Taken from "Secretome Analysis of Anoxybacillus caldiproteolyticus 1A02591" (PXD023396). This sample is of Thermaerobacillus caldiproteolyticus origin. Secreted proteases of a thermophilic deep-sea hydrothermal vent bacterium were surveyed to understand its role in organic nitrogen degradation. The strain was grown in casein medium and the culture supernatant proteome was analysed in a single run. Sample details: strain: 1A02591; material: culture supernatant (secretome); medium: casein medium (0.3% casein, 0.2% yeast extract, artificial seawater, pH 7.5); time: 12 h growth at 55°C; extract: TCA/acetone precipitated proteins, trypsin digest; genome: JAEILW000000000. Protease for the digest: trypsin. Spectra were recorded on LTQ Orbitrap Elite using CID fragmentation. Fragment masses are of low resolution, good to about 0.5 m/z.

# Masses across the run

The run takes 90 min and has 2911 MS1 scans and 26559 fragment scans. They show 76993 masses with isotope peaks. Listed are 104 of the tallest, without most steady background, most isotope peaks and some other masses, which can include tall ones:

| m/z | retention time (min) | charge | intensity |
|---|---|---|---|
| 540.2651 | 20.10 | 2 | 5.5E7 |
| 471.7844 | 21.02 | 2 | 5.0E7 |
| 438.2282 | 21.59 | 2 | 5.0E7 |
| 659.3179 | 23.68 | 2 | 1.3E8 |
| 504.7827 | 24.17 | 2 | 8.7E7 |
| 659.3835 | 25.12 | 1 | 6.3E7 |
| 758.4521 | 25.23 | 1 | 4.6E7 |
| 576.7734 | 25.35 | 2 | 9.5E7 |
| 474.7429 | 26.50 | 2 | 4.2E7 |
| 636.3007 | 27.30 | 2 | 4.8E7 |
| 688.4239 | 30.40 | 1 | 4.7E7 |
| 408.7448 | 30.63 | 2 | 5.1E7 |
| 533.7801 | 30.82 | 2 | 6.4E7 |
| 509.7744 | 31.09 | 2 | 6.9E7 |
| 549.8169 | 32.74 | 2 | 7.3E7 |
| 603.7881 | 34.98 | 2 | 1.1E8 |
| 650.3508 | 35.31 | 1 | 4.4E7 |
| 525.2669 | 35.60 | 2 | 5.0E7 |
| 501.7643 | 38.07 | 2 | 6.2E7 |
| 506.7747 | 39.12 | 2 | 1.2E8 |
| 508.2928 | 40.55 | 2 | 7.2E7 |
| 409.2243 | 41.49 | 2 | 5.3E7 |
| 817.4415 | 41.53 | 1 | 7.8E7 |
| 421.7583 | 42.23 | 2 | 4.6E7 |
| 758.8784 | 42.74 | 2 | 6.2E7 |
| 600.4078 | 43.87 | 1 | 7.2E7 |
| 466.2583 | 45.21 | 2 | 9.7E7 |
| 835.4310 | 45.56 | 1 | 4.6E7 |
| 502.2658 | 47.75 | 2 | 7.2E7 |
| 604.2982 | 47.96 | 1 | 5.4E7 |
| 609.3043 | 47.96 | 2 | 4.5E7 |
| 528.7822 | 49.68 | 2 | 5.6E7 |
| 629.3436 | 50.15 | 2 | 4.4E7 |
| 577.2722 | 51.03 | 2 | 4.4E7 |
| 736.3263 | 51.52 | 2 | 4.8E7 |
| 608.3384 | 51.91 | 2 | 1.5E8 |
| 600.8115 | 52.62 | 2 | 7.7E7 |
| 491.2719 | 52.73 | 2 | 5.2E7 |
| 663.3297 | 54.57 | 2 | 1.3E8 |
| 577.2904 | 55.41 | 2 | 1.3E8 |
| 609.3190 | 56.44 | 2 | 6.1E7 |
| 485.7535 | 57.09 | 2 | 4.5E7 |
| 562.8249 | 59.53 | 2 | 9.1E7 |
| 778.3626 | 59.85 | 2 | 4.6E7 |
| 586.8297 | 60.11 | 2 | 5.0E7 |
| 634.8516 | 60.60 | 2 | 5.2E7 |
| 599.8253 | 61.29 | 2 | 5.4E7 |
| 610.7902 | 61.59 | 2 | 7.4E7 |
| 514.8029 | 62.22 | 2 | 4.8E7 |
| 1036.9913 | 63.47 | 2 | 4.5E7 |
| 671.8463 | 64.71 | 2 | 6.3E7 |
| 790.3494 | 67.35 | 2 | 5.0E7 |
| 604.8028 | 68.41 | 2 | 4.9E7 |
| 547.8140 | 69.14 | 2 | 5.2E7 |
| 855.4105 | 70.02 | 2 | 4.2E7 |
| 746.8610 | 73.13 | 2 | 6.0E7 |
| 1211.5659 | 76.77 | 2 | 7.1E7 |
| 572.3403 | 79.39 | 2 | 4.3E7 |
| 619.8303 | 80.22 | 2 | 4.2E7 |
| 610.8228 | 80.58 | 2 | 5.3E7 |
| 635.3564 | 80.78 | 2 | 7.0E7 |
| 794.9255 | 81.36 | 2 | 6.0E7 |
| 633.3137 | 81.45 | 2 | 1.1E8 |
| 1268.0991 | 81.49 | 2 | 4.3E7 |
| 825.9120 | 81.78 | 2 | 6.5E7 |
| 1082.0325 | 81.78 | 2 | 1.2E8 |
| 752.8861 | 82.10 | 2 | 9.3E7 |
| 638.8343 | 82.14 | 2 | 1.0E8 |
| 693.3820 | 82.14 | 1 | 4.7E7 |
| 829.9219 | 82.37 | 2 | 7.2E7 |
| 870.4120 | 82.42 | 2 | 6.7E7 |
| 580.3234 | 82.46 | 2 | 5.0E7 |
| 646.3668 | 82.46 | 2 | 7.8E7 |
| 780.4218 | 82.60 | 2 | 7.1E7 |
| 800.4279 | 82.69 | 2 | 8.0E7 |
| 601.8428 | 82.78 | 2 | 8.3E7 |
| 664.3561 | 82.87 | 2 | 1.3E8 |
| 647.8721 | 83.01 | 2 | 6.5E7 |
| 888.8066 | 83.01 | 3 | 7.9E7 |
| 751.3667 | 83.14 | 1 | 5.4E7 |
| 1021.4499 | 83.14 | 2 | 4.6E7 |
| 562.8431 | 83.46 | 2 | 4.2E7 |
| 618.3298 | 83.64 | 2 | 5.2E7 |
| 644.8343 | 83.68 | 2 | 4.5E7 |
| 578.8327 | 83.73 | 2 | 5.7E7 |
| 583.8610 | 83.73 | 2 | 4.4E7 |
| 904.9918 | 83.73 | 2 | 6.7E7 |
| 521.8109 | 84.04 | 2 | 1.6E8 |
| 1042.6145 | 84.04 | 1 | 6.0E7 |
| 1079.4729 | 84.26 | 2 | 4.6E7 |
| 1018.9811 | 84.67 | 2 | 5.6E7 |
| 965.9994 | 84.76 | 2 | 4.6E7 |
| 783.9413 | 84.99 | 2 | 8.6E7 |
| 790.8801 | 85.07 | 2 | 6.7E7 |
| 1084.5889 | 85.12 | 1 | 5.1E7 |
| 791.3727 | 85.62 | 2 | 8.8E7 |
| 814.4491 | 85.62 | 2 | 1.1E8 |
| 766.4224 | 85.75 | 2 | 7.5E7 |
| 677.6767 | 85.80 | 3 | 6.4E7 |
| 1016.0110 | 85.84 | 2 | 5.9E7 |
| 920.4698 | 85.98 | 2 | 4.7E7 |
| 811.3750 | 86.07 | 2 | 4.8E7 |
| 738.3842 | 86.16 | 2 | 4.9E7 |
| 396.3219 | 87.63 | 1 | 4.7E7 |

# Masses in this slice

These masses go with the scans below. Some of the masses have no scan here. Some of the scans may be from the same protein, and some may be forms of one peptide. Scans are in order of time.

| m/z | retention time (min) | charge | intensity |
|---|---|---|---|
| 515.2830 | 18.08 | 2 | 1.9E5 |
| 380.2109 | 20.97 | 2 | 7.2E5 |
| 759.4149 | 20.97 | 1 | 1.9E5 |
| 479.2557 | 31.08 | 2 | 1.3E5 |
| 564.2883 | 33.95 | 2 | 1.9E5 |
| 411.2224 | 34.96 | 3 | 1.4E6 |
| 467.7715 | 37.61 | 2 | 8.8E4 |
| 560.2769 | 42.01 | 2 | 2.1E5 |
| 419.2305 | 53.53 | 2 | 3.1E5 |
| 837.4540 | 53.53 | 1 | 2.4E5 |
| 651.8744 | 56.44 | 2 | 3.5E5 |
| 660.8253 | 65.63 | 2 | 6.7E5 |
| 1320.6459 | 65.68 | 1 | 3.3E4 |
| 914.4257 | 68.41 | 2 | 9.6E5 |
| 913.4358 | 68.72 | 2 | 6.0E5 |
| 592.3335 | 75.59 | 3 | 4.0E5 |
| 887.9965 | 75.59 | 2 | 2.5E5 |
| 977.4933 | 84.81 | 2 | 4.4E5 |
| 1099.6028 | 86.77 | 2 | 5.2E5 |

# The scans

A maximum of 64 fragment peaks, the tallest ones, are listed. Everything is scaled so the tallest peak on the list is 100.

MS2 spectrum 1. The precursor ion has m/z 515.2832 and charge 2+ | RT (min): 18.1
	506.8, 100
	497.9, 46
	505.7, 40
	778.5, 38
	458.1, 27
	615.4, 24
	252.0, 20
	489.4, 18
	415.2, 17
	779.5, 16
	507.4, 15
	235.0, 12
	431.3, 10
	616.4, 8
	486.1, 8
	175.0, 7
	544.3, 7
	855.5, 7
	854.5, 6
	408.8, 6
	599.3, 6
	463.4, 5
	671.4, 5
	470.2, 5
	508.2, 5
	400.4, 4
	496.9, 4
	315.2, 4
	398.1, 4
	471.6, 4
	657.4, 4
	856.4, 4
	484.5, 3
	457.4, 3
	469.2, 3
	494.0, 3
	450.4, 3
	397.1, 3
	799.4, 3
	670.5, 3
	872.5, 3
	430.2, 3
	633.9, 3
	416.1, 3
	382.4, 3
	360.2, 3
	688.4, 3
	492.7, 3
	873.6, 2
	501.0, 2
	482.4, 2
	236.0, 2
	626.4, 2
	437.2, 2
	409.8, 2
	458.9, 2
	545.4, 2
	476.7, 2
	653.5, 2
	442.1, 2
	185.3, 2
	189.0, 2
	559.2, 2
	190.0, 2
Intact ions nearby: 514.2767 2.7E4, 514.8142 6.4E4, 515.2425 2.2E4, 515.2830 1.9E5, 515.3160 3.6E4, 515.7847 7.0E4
Likeliest peptide: NHYAIAGKR
Certainty: 99%
From: Tautomerase (HNR31_001199, A0A7V9Z5I9, Thermaerobacillus caldiproteolyticus)
Matched peaks: {"y(1)": 175.0, "b(2)-NH3": 235.0, "b(2)": 252.0, "y(3)": 360.2, "b(3)-H2O": 397.1, "b(3)-NH3": 398.1, "b(3)": 415.2, "b(3)+i": 416.1, "y(4)": 431.3, "y(8)(2+) or a(4)": 458.1, "b(4)-NH3": 469.2, "y(5)": 544.3, "y(5)+i": 545.4, "b(5)": 599.3, "y(6)": 615.4, "y(6)+i": 616.4, "b(6)": 670.5, "y(7)": 778.5, "y(7)+i": 779.5, "b(8)": 855.5, "b(8)+i": 856.4}

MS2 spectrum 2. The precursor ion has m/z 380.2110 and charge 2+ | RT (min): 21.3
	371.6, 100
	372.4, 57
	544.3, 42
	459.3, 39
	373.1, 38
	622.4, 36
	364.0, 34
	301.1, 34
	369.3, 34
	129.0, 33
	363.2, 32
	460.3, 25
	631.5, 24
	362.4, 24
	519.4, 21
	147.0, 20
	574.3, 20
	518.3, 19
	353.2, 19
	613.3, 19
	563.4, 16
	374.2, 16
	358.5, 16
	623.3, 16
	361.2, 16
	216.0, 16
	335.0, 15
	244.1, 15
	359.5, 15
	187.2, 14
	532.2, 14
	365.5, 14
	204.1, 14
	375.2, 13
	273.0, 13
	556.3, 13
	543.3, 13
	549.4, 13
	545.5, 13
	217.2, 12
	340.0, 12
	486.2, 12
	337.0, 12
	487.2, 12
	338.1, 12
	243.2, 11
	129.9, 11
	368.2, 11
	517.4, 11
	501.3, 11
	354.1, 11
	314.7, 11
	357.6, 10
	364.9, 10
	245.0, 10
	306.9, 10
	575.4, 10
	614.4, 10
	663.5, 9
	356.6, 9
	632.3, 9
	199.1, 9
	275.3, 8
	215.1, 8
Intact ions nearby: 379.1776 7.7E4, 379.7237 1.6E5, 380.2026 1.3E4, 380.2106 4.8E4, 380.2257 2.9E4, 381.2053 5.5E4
Likeliest peptide: HYAIAGK
Certainty: 99%
From: Tautomerase (HNR31_001199, A0A7V9Z5I9, Thermaerobacillus caldiproteolyticus)
Matched peaks: {"y(1)-H2O": 129.0, "y(1)": 147.0, "y(2)": 204.1, "y(3)": 275.3, "b(2)": 301.1, "precursor-H2O(2+)": 371.6, "y(5)": 459.3, "b(5)": 556.3, "b(6)": 613.3, "b(6)+i": 614.4, "y(6)": 622.4, "y(6)+i": 623.3}

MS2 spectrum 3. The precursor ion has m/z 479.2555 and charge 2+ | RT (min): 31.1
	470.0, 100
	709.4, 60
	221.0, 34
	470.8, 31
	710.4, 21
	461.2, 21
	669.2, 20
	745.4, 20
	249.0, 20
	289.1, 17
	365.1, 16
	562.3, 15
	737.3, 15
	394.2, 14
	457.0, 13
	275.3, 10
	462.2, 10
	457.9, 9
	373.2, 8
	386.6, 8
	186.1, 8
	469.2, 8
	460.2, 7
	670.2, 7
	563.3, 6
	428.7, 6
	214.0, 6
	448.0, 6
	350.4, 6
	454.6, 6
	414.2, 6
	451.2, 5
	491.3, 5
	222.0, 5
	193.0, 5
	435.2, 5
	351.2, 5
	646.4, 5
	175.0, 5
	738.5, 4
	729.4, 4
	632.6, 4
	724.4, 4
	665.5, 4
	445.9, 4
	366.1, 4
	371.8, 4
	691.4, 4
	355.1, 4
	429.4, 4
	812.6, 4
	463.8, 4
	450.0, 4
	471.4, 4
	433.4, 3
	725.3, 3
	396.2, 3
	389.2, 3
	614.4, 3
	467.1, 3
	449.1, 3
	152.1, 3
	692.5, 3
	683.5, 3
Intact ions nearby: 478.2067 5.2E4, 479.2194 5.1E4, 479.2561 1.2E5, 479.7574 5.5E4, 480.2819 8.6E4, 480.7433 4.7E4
Likeliest peptide: TFFASEKK
Certainty: 85%
Lower-ranked matches: none of these (15%)
From: asparagine synthase (glutamine-hydrolyzing) (HNR31_000639, A0A7V9Z4G3, Thermaerobacillus caldiproteolyticus)
Matched peaks: {"a(2)": 221.0, "b(2)": 249.0, "y(2)": 275.3, "b(3)": 396.2, "b(4)": 467.1, "precursor-H2O(2+)": 470.0, "y(4)": 491.3, "y(5)": 562.3, "y(5)+i": 563.3, "y(6)-H2O": 691.4, "y(6)": 709.4, "y(6)+i": 710.4}

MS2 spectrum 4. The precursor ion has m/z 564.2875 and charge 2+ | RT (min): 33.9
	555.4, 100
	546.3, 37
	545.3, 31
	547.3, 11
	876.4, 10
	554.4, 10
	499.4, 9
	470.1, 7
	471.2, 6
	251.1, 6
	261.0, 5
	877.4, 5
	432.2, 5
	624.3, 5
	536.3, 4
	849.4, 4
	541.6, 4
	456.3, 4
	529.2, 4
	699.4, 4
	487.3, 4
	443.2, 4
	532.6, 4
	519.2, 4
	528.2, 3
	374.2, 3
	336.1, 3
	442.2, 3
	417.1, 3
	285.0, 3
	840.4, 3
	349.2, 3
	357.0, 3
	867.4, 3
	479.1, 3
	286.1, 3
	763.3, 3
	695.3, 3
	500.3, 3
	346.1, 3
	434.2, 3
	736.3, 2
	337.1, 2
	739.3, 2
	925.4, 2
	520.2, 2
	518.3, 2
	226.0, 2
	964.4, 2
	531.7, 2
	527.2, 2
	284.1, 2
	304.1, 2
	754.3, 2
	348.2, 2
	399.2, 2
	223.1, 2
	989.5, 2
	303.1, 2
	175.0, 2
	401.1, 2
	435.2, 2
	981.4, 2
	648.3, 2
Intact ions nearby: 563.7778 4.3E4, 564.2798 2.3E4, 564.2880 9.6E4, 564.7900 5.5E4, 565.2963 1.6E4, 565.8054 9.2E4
Likeliest peptide: ESATDHLLNK
Certainty: 99%
From: asparagine synthase (glutamine-hydrolyzing) (HNR31_000639, A0A7V9Z4G3, Thermaerobacillus caldiproteolyticus)
Matched peaks: {"y(2)": 261.0, "y(3)": 374.2, "y(4)": 487.3, "y(9)(2+)": 499.4, "precursor-H2O(2+)": 555.4, "y(5)": 624.3, "b(7)-H2O": 736.3, "y(6)": 739.3, "b(7)": 754.3, "y(7)": 840.4, "b(8)-H2O": 849.4, "b(8)": 867.4, "b(9)-NH3": 964.4}

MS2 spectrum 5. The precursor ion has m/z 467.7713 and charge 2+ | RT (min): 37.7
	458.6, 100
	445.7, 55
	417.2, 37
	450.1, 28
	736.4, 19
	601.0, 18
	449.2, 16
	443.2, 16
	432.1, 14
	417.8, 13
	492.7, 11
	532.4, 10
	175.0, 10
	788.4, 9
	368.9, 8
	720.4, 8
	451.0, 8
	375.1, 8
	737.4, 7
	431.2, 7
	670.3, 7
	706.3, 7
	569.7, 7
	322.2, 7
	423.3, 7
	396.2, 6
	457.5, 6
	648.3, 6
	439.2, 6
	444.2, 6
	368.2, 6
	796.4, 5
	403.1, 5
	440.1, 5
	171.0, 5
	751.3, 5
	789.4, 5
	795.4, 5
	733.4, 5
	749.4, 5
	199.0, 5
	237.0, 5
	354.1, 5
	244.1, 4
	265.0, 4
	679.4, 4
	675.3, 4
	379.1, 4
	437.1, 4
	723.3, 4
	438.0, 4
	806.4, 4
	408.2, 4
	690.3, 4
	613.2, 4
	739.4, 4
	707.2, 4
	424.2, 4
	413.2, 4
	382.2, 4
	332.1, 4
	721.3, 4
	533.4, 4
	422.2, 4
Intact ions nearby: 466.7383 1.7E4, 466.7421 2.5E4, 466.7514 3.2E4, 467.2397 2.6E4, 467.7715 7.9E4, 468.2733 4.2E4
Likeliest peptide: TPGFSIGKK
Certainty: 99%
From: Acyl-CoA dehydrogenase (HNR31_001213, A0A7V9Z5I8, Thermaerobacillus caldiproteolyticus)
Matched peaks: {"b(2)": 199.0, "y(3)": 332.1, "y(7)(2+)": 368.9, "b(4)": 403.1, "y(8)(2+)": 417.2, "y(4)": 445.7, "precursor-H2O(2+)": 458.6, "y(5)": 532.4, "y(5)+i": 533.4, "y(6)": 679.4, "y(7)": 736.4, "y(7)+i": 737.4, "b(8)": 788.4, "b(8)+i": 789.4}

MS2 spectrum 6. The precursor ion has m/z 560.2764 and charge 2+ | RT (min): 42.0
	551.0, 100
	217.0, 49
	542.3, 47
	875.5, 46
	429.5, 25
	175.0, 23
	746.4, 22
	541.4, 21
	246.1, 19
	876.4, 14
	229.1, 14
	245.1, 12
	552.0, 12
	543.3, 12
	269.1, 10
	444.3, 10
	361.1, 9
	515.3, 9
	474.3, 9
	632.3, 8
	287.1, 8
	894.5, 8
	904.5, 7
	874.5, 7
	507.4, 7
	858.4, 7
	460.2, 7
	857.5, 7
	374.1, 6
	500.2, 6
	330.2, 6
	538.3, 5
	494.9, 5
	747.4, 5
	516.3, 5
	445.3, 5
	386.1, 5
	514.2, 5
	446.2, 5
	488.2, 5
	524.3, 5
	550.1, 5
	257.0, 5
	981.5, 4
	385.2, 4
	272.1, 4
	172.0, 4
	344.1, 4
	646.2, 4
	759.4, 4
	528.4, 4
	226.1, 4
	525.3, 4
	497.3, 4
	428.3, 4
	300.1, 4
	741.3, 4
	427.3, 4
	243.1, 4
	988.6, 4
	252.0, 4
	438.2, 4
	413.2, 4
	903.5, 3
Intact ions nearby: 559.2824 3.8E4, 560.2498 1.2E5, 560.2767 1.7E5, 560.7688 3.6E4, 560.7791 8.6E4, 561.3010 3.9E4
Likeliest peptide: MIENASIDAR
Certainty: 99%
From: Cyclic-di-AMP phosphodiesterase (HNR31_001121, A0A7V9Z5G3, Thermaerobacillus caldiproteolyticus)
Matched peaks: {"y(1)": 175.0, "a(2)": 217.0, "y(2)-NH3": 229.1, "b(2)": 245.1, "y(2)": 246.1, "y(3)": 361.1, "b(3)": 374.1, "y(8)(2+)": 438.2, "a(4)": 460.2, "y(4)": 474.3, "b(4)": 488.2, "b(5)-H2O": 541.4, "b(5)-NH3": 542.3, "precursor-H2O(2+)": 551.0, "y(6)": 632.3, "b(6)": 646.2, "b(7)-H2O": 741.3, "y(7)": 746.4, "y(7)+i": 747.4, "b(7)": 759.4, "y(8)-NH3": 858.4, "b(8)": 874.5, "y(8)": 875.5, "y(8)+i": 876.4, "y(9)": 988.6}

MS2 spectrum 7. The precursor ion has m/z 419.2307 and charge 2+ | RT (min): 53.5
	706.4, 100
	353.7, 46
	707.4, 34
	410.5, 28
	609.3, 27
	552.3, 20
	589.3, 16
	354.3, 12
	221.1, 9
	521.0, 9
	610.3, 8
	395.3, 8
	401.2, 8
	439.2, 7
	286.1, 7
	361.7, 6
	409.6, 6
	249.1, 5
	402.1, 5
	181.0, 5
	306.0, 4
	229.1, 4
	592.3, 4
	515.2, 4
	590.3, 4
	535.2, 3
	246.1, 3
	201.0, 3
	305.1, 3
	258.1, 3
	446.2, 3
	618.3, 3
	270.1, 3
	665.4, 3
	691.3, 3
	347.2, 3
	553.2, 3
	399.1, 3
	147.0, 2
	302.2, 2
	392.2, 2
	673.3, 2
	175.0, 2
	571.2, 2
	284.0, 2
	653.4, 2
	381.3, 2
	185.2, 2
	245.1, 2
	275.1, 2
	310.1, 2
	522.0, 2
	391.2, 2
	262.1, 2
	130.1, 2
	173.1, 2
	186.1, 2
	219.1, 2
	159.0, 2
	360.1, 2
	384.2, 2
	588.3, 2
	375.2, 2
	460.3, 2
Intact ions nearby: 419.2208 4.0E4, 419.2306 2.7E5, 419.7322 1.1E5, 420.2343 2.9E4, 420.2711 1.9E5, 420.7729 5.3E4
Likeliest peptide: MPYVTVK
Certainty: 99%
From: Tautomerase (HNR31_001199, A0A7V9Z5I9, Thermaerobacillus caldiproteolyticus)
Matched peaks: {"y(1)": 147.0, "a(2)": 201.0, "y(2)": 246.1, "y(3)": 347.2, "y(6)(2+)": 353.7, "b(3)": 392.2, "precursor-H2O(2+)": 410.5, "y(4)": 446.2, "y(5)": 609.3, "y(5)+i": 610.3, "b(6)-H2O": 673.3, "b(6)": 691.3, "y(6)": 706.4, "y(6)+i": 707.4}

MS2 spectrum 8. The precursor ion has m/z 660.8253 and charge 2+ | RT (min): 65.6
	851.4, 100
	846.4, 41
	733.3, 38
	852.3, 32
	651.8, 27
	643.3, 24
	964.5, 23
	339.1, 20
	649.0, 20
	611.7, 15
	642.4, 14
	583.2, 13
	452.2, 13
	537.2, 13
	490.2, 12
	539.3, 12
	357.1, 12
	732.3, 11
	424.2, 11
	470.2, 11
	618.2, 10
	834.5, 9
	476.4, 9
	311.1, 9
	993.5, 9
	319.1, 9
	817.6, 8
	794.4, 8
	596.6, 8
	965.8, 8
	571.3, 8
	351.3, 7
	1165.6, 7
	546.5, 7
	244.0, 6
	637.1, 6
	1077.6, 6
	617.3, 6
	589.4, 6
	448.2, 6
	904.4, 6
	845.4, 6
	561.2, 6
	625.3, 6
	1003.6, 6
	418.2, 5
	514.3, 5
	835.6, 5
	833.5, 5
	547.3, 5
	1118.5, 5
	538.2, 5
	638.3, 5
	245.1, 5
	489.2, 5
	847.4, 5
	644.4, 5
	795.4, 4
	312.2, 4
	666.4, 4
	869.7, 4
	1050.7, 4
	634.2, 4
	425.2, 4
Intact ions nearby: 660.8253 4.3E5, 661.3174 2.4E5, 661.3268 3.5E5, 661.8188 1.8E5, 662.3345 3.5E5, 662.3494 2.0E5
Likeliest peptide: ENLLGQEGEGFK
Certainty: 99%
From: Acyl-CoA dehydrogenase (HNR31_001213, A0A7V9Z5I8, Thermaerobacillus caldiproteolyticus)
Matched peaks: {"b(2)": 244.0, "b(3)-H2O": 339.1, "y(3)": 351.3, "b(3)": 357.1, "b(4)-H2O": 452.2, "b(4)": 470.2, "y(5)": 537.2, "y(5)+i": 538.2, "y(10)(2+)": 539.3, "precursor-H2O(2+)": 651.8, "y(6)": 666.4, "y(7)": 794.4, "y(7)+i": 795.4, "y(8)": 851.4, "y(8)+i": 852.3, "y(9)": 964.5, "y(10)": 1077.6}

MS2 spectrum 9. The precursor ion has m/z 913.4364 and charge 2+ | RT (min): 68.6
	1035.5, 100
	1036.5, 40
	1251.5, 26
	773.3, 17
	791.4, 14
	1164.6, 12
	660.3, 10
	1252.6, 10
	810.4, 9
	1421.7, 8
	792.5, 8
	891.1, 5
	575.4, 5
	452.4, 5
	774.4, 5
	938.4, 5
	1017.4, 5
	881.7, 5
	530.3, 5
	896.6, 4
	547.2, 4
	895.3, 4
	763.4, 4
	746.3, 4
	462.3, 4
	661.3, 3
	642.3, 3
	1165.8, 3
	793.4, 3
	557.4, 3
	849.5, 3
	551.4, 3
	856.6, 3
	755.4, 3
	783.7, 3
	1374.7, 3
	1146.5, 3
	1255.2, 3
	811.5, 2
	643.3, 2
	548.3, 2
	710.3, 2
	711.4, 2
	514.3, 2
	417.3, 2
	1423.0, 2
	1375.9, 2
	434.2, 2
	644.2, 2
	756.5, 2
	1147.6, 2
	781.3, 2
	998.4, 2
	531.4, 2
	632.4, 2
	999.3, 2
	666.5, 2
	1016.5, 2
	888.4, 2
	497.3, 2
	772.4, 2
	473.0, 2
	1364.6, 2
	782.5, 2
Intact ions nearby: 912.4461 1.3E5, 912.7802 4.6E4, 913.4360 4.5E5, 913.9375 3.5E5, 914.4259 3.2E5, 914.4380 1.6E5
Likeliest peptide: LGAYGLSEPGAGSDVSSMK
Certainty: 99%
From: Acyl-CoA dehydrogenase (HNR31_001213, A0A7V9Z5I8, Thermaerobacillus caldiproteolyticus)
Matched peaks: {"y(4)": 452.4, "b(5)": 462.3, "y(5)": 551.4, "b(6)-H2O": 557.4, "b(6)": 575.4, "a(8)": 763.4, "b(8)-H2O": 773.3, "b(8)": 791.4, "b(8)+i": 792.5, "y(8)": 810.4, "y(8)+i": 811.5, "b(9)": 888.4, "y(10)": 938.4, "b(11)": 1016.5, "y(11)-H2O": 1017.4, "y(11)": 1035.5, "y(11)+i": 1036.5, "y(12)-H2O": 1146.5, "y(12)-H2O+i": 1147.6, "y(12)": 1164.6, "y(13)": 1251.5, "y(13)+i": 1252.6, "y(14)": 1364.6, "b(15)": 1374.7, "b(15)+i": 1375.9, "y(15)": 1421.7}

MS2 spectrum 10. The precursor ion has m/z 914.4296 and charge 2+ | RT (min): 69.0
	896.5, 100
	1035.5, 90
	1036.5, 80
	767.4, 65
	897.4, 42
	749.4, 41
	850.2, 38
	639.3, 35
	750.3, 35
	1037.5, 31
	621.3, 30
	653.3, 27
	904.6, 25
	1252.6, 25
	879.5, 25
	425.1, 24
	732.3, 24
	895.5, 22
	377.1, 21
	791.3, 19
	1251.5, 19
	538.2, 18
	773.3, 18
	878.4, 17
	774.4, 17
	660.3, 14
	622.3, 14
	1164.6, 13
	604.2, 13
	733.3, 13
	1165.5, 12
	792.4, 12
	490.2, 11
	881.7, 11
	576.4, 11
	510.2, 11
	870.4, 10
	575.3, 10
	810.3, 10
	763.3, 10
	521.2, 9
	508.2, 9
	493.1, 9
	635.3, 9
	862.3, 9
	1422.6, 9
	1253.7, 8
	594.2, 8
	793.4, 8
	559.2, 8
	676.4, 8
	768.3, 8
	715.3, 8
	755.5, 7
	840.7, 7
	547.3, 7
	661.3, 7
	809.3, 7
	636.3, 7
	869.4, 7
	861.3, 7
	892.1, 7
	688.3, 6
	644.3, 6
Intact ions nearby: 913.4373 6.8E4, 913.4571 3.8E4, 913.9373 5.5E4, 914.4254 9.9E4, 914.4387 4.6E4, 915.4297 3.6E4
Likeliest peptide: LGAYGLSEPGAGSDVSSMK selected as M+2
Certainty: 75%
Lower-ranked matches: none of these (25%)
From: Acyl-CoA dehydrogenase (HNR31_001213, A0A7V9Z5I8, Thermaerobacillus caldiproteolyticus), if the peptide is right
Matched peaks: {"a(4)": 377.1, "a(6)": 547.3, "b(6)": 575.3, "b(7)-H2O": 644.3, "a(8)": 763.3, "b(8)-H2O": 773.3, "b(8)": 791.3, "b(8)+i": 792.4, "y(8)": 810.3, "b(9)-H2O": 870.4, "precursor-H2O(2+)": 904.6, "y(11)": 1035.5, "y(12)": 1164.6, "y(12)+i": 1165.5, "y(13)": 1251.5}

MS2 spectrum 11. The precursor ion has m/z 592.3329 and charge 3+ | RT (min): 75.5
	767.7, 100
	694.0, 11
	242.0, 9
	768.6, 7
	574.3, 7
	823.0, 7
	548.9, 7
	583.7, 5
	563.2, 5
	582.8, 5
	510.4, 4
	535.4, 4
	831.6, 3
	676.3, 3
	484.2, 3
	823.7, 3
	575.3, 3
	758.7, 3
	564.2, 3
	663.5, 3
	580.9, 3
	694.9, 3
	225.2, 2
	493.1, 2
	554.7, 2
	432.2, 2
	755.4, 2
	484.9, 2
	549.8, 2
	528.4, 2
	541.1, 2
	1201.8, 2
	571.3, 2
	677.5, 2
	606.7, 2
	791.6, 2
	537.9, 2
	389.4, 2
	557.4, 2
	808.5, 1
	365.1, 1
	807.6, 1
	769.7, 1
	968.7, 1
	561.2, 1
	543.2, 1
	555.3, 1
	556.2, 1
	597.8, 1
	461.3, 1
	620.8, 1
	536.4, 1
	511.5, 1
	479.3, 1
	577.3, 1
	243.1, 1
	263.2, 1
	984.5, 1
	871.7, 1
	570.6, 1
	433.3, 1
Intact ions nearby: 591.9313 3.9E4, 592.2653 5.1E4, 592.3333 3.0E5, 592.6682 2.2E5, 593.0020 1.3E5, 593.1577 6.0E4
Likeliest peptide: IQFGKPIAEQQGIAFK
Certainty: 99%
From: Acyl-CoA dehydrogenase (HNR31_001213, A0A7V9Z5I8, Thermaerobacillus caldiproteolyticus)
Matched peaks: {"b(2)-NH3": 225.2, "b(2)": 242.0, "y(5)": 535.4, "y(5)+i": 536.4, "b(5)": 574.3, "b(5)+i": 575.3, "y(6)": 663.5, "y(13)(2+)": 694.0, "y(14)(2+)": 767.7, "y(15)(2+)": 831.6}

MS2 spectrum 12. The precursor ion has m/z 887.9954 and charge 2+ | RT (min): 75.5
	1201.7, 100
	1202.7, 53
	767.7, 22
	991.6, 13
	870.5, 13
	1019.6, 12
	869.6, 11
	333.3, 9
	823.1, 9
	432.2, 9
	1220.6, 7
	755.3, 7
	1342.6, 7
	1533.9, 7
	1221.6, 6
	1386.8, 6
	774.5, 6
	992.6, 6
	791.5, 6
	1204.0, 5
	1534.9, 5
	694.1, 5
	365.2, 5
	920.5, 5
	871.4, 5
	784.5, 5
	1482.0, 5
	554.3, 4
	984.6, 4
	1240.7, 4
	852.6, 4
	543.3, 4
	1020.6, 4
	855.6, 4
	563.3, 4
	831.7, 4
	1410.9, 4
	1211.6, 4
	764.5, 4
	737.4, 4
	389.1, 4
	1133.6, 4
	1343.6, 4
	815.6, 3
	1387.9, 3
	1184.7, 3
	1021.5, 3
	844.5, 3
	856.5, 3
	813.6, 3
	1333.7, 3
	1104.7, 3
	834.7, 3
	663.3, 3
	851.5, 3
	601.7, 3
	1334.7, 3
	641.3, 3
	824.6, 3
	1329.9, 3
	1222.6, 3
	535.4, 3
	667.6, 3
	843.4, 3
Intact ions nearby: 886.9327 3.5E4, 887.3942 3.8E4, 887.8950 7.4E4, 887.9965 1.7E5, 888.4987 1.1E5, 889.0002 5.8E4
The same neutral mass as scan 11, in a different charge state and at about the same time. Recurring here: that scan's y(5), y(6), y(13)(2+) and y(15)(2+).
Likeliest peptide: IQFGKPIAEQQGIAFK
Certainty: 99%
From: Acyl-CoA dehydrogenase (HNR31_001213, A0A7V9Z5I8, Thermaerobacillus caldiproteolyticus)
Matched peaks: {"y(3)": 365.2, "y(5)": 535.4, "y(6)": 663.3, "y(13)(2+)": 694.1, "y(14)(2+) or b(7)-NH3": 767.7, "y(7)-NH3": 774.5, "b(7)": 784.5, "y(7)": 791.5, "y(15)(2+)": 831.7, "b(8)": 855.6, "y(8)": 920.5, "b(9)": 984.6, "y(9)": 991.6, "y(9)+i": 992.6, "y(10)": 1104.7, "y(11)-NH3": 1184.7, "y(11)": 1201.7, "y(11)+i": 1202.7, "b(11)": 1240.7, "y(12)": 1329.9, "y(13)": 1386.8, "y(13)+i": 1387.9, "b(13)": 1410.9, "b(14)": 1482.0, "y(14)": 1533.9, "y(14)+i": 1534.9}

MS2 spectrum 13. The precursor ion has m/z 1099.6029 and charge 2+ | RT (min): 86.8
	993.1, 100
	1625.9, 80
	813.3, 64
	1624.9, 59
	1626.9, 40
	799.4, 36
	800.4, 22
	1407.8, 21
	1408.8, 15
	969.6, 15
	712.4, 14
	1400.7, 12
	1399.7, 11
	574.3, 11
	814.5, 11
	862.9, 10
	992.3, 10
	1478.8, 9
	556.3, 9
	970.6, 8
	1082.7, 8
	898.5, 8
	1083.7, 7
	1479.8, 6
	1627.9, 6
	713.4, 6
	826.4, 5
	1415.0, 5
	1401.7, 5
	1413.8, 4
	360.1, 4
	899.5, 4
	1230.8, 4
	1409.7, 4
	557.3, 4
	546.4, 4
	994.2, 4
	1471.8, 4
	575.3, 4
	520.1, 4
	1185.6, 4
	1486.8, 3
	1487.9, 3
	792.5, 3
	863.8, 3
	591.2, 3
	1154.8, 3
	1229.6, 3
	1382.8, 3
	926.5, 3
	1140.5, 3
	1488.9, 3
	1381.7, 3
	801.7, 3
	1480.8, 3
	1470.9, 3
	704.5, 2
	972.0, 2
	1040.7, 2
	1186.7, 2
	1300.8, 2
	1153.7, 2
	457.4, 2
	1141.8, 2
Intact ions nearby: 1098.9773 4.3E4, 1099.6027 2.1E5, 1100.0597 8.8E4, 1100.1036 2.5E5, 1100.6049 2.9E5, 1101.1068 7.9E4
Likeliest peptide: not identified

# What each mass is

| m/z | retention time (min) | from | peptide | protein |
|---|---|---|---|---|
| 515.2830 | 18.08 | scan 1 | NHYAIAGKR | Tautomerase (A0A7V9Z5I9) |
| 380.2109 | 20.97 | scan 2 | HYAIAGK | Tautomerase (A0A7V9Z5I9) |
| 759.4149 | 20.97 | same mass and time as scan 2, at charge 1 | HYAIAGK | Tautomerase (A0A7V9Z5I9) |
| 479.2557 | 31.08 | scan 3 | TFFASEKK | asparagine synthase (glutamine-hydrolyzing) (A0A7V9Z4G3) |
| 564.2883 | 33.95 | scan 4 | ESATDHLLNK | asparagine synthase (glutamine-hydrolyzing) (A0A7V9Z4G3) |
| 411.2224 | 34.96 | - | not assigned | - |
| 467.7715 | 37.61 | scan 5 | TPGFSIGKK | Acyl-CoA dehydrogenase (A0A7V9Z5I8) |
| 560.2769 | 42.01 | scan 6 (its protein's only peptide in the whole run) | MIENASIDAR | Cyclic-di-AMP phosphodiesterase (A0A7V9Z5G3) (rests on one peptide) |
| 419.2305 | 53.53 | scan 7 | MPYVTVK | Tautomerase (A0A7V9Z5I9) |
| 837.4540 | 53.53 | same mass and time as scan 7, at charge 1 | MPYVTVK | Tautomerase (A0A7V9Z5I9) |
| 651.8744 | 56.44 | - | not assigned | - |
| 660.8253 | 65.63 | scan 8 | ENLLGQEGEGFK | Acyl-CoA dehydrogenase (A0A7V9Z5I8) |
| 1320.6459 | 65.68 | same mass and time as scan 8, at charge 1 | ENLLGQEGEGFK | Acyl-CoA dehydrogenase (A0A7V9Z5I8) |
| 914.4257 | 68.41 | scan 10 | LGAYGLSEPGAGSDVSSMK selected as M+2 (uncertain) | Acyl-CoA dehydrogenase (A0A7V9Z5I8), if the peptide is right |
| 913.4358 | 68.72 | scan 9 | LGAYGLSEPGAGSDVSSMK | Acyl-CoA dehydrogenase (A0A7V9Z5I8) |
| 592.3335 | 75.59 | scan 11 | IQFGKPIAEQQGIAFK | Acyl-CoA dehydrogenase (A0A7V9Z5I8) |
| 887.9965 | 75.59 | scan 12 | IQFGKPIAEQQGIAFK | Acyl-CoA dehydrogenase (A0A7V9Z5I8) |
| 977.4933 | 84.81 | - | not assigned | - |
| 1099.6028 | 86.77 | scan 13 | not assigned | - |

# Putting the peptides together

- Scans 1, 2 and 7: 3 peptides of Tautomerase (HNR31_001199, A0A7V9Z5I9, Thermaerobacillus caldiproteolyticus). These scans cover residues 1-7 and 49-57 of its 61 residues.
- Scans 3 and 4: 2 peptides of asparagine synthase (glutamine-hydrolyzing) (HNR31_000639, A0A7V9Z4G3, Thermaerobacillus caldiproteolyticus). These scans cover residues 158-165 and 569-578 of its 632 residues.
- Scans 5, 8, 9, 11 and 12: 4 peptides of Acyl-CoA dehydrogenase (HNR31_001213, A0A7V9Z5I8, Thermaerobacillus caldiproteolyticus). These scans cover residues 120-138, 190-198, 222-233 and 269-284 of its 379 residues. Scan 10 may belong here too.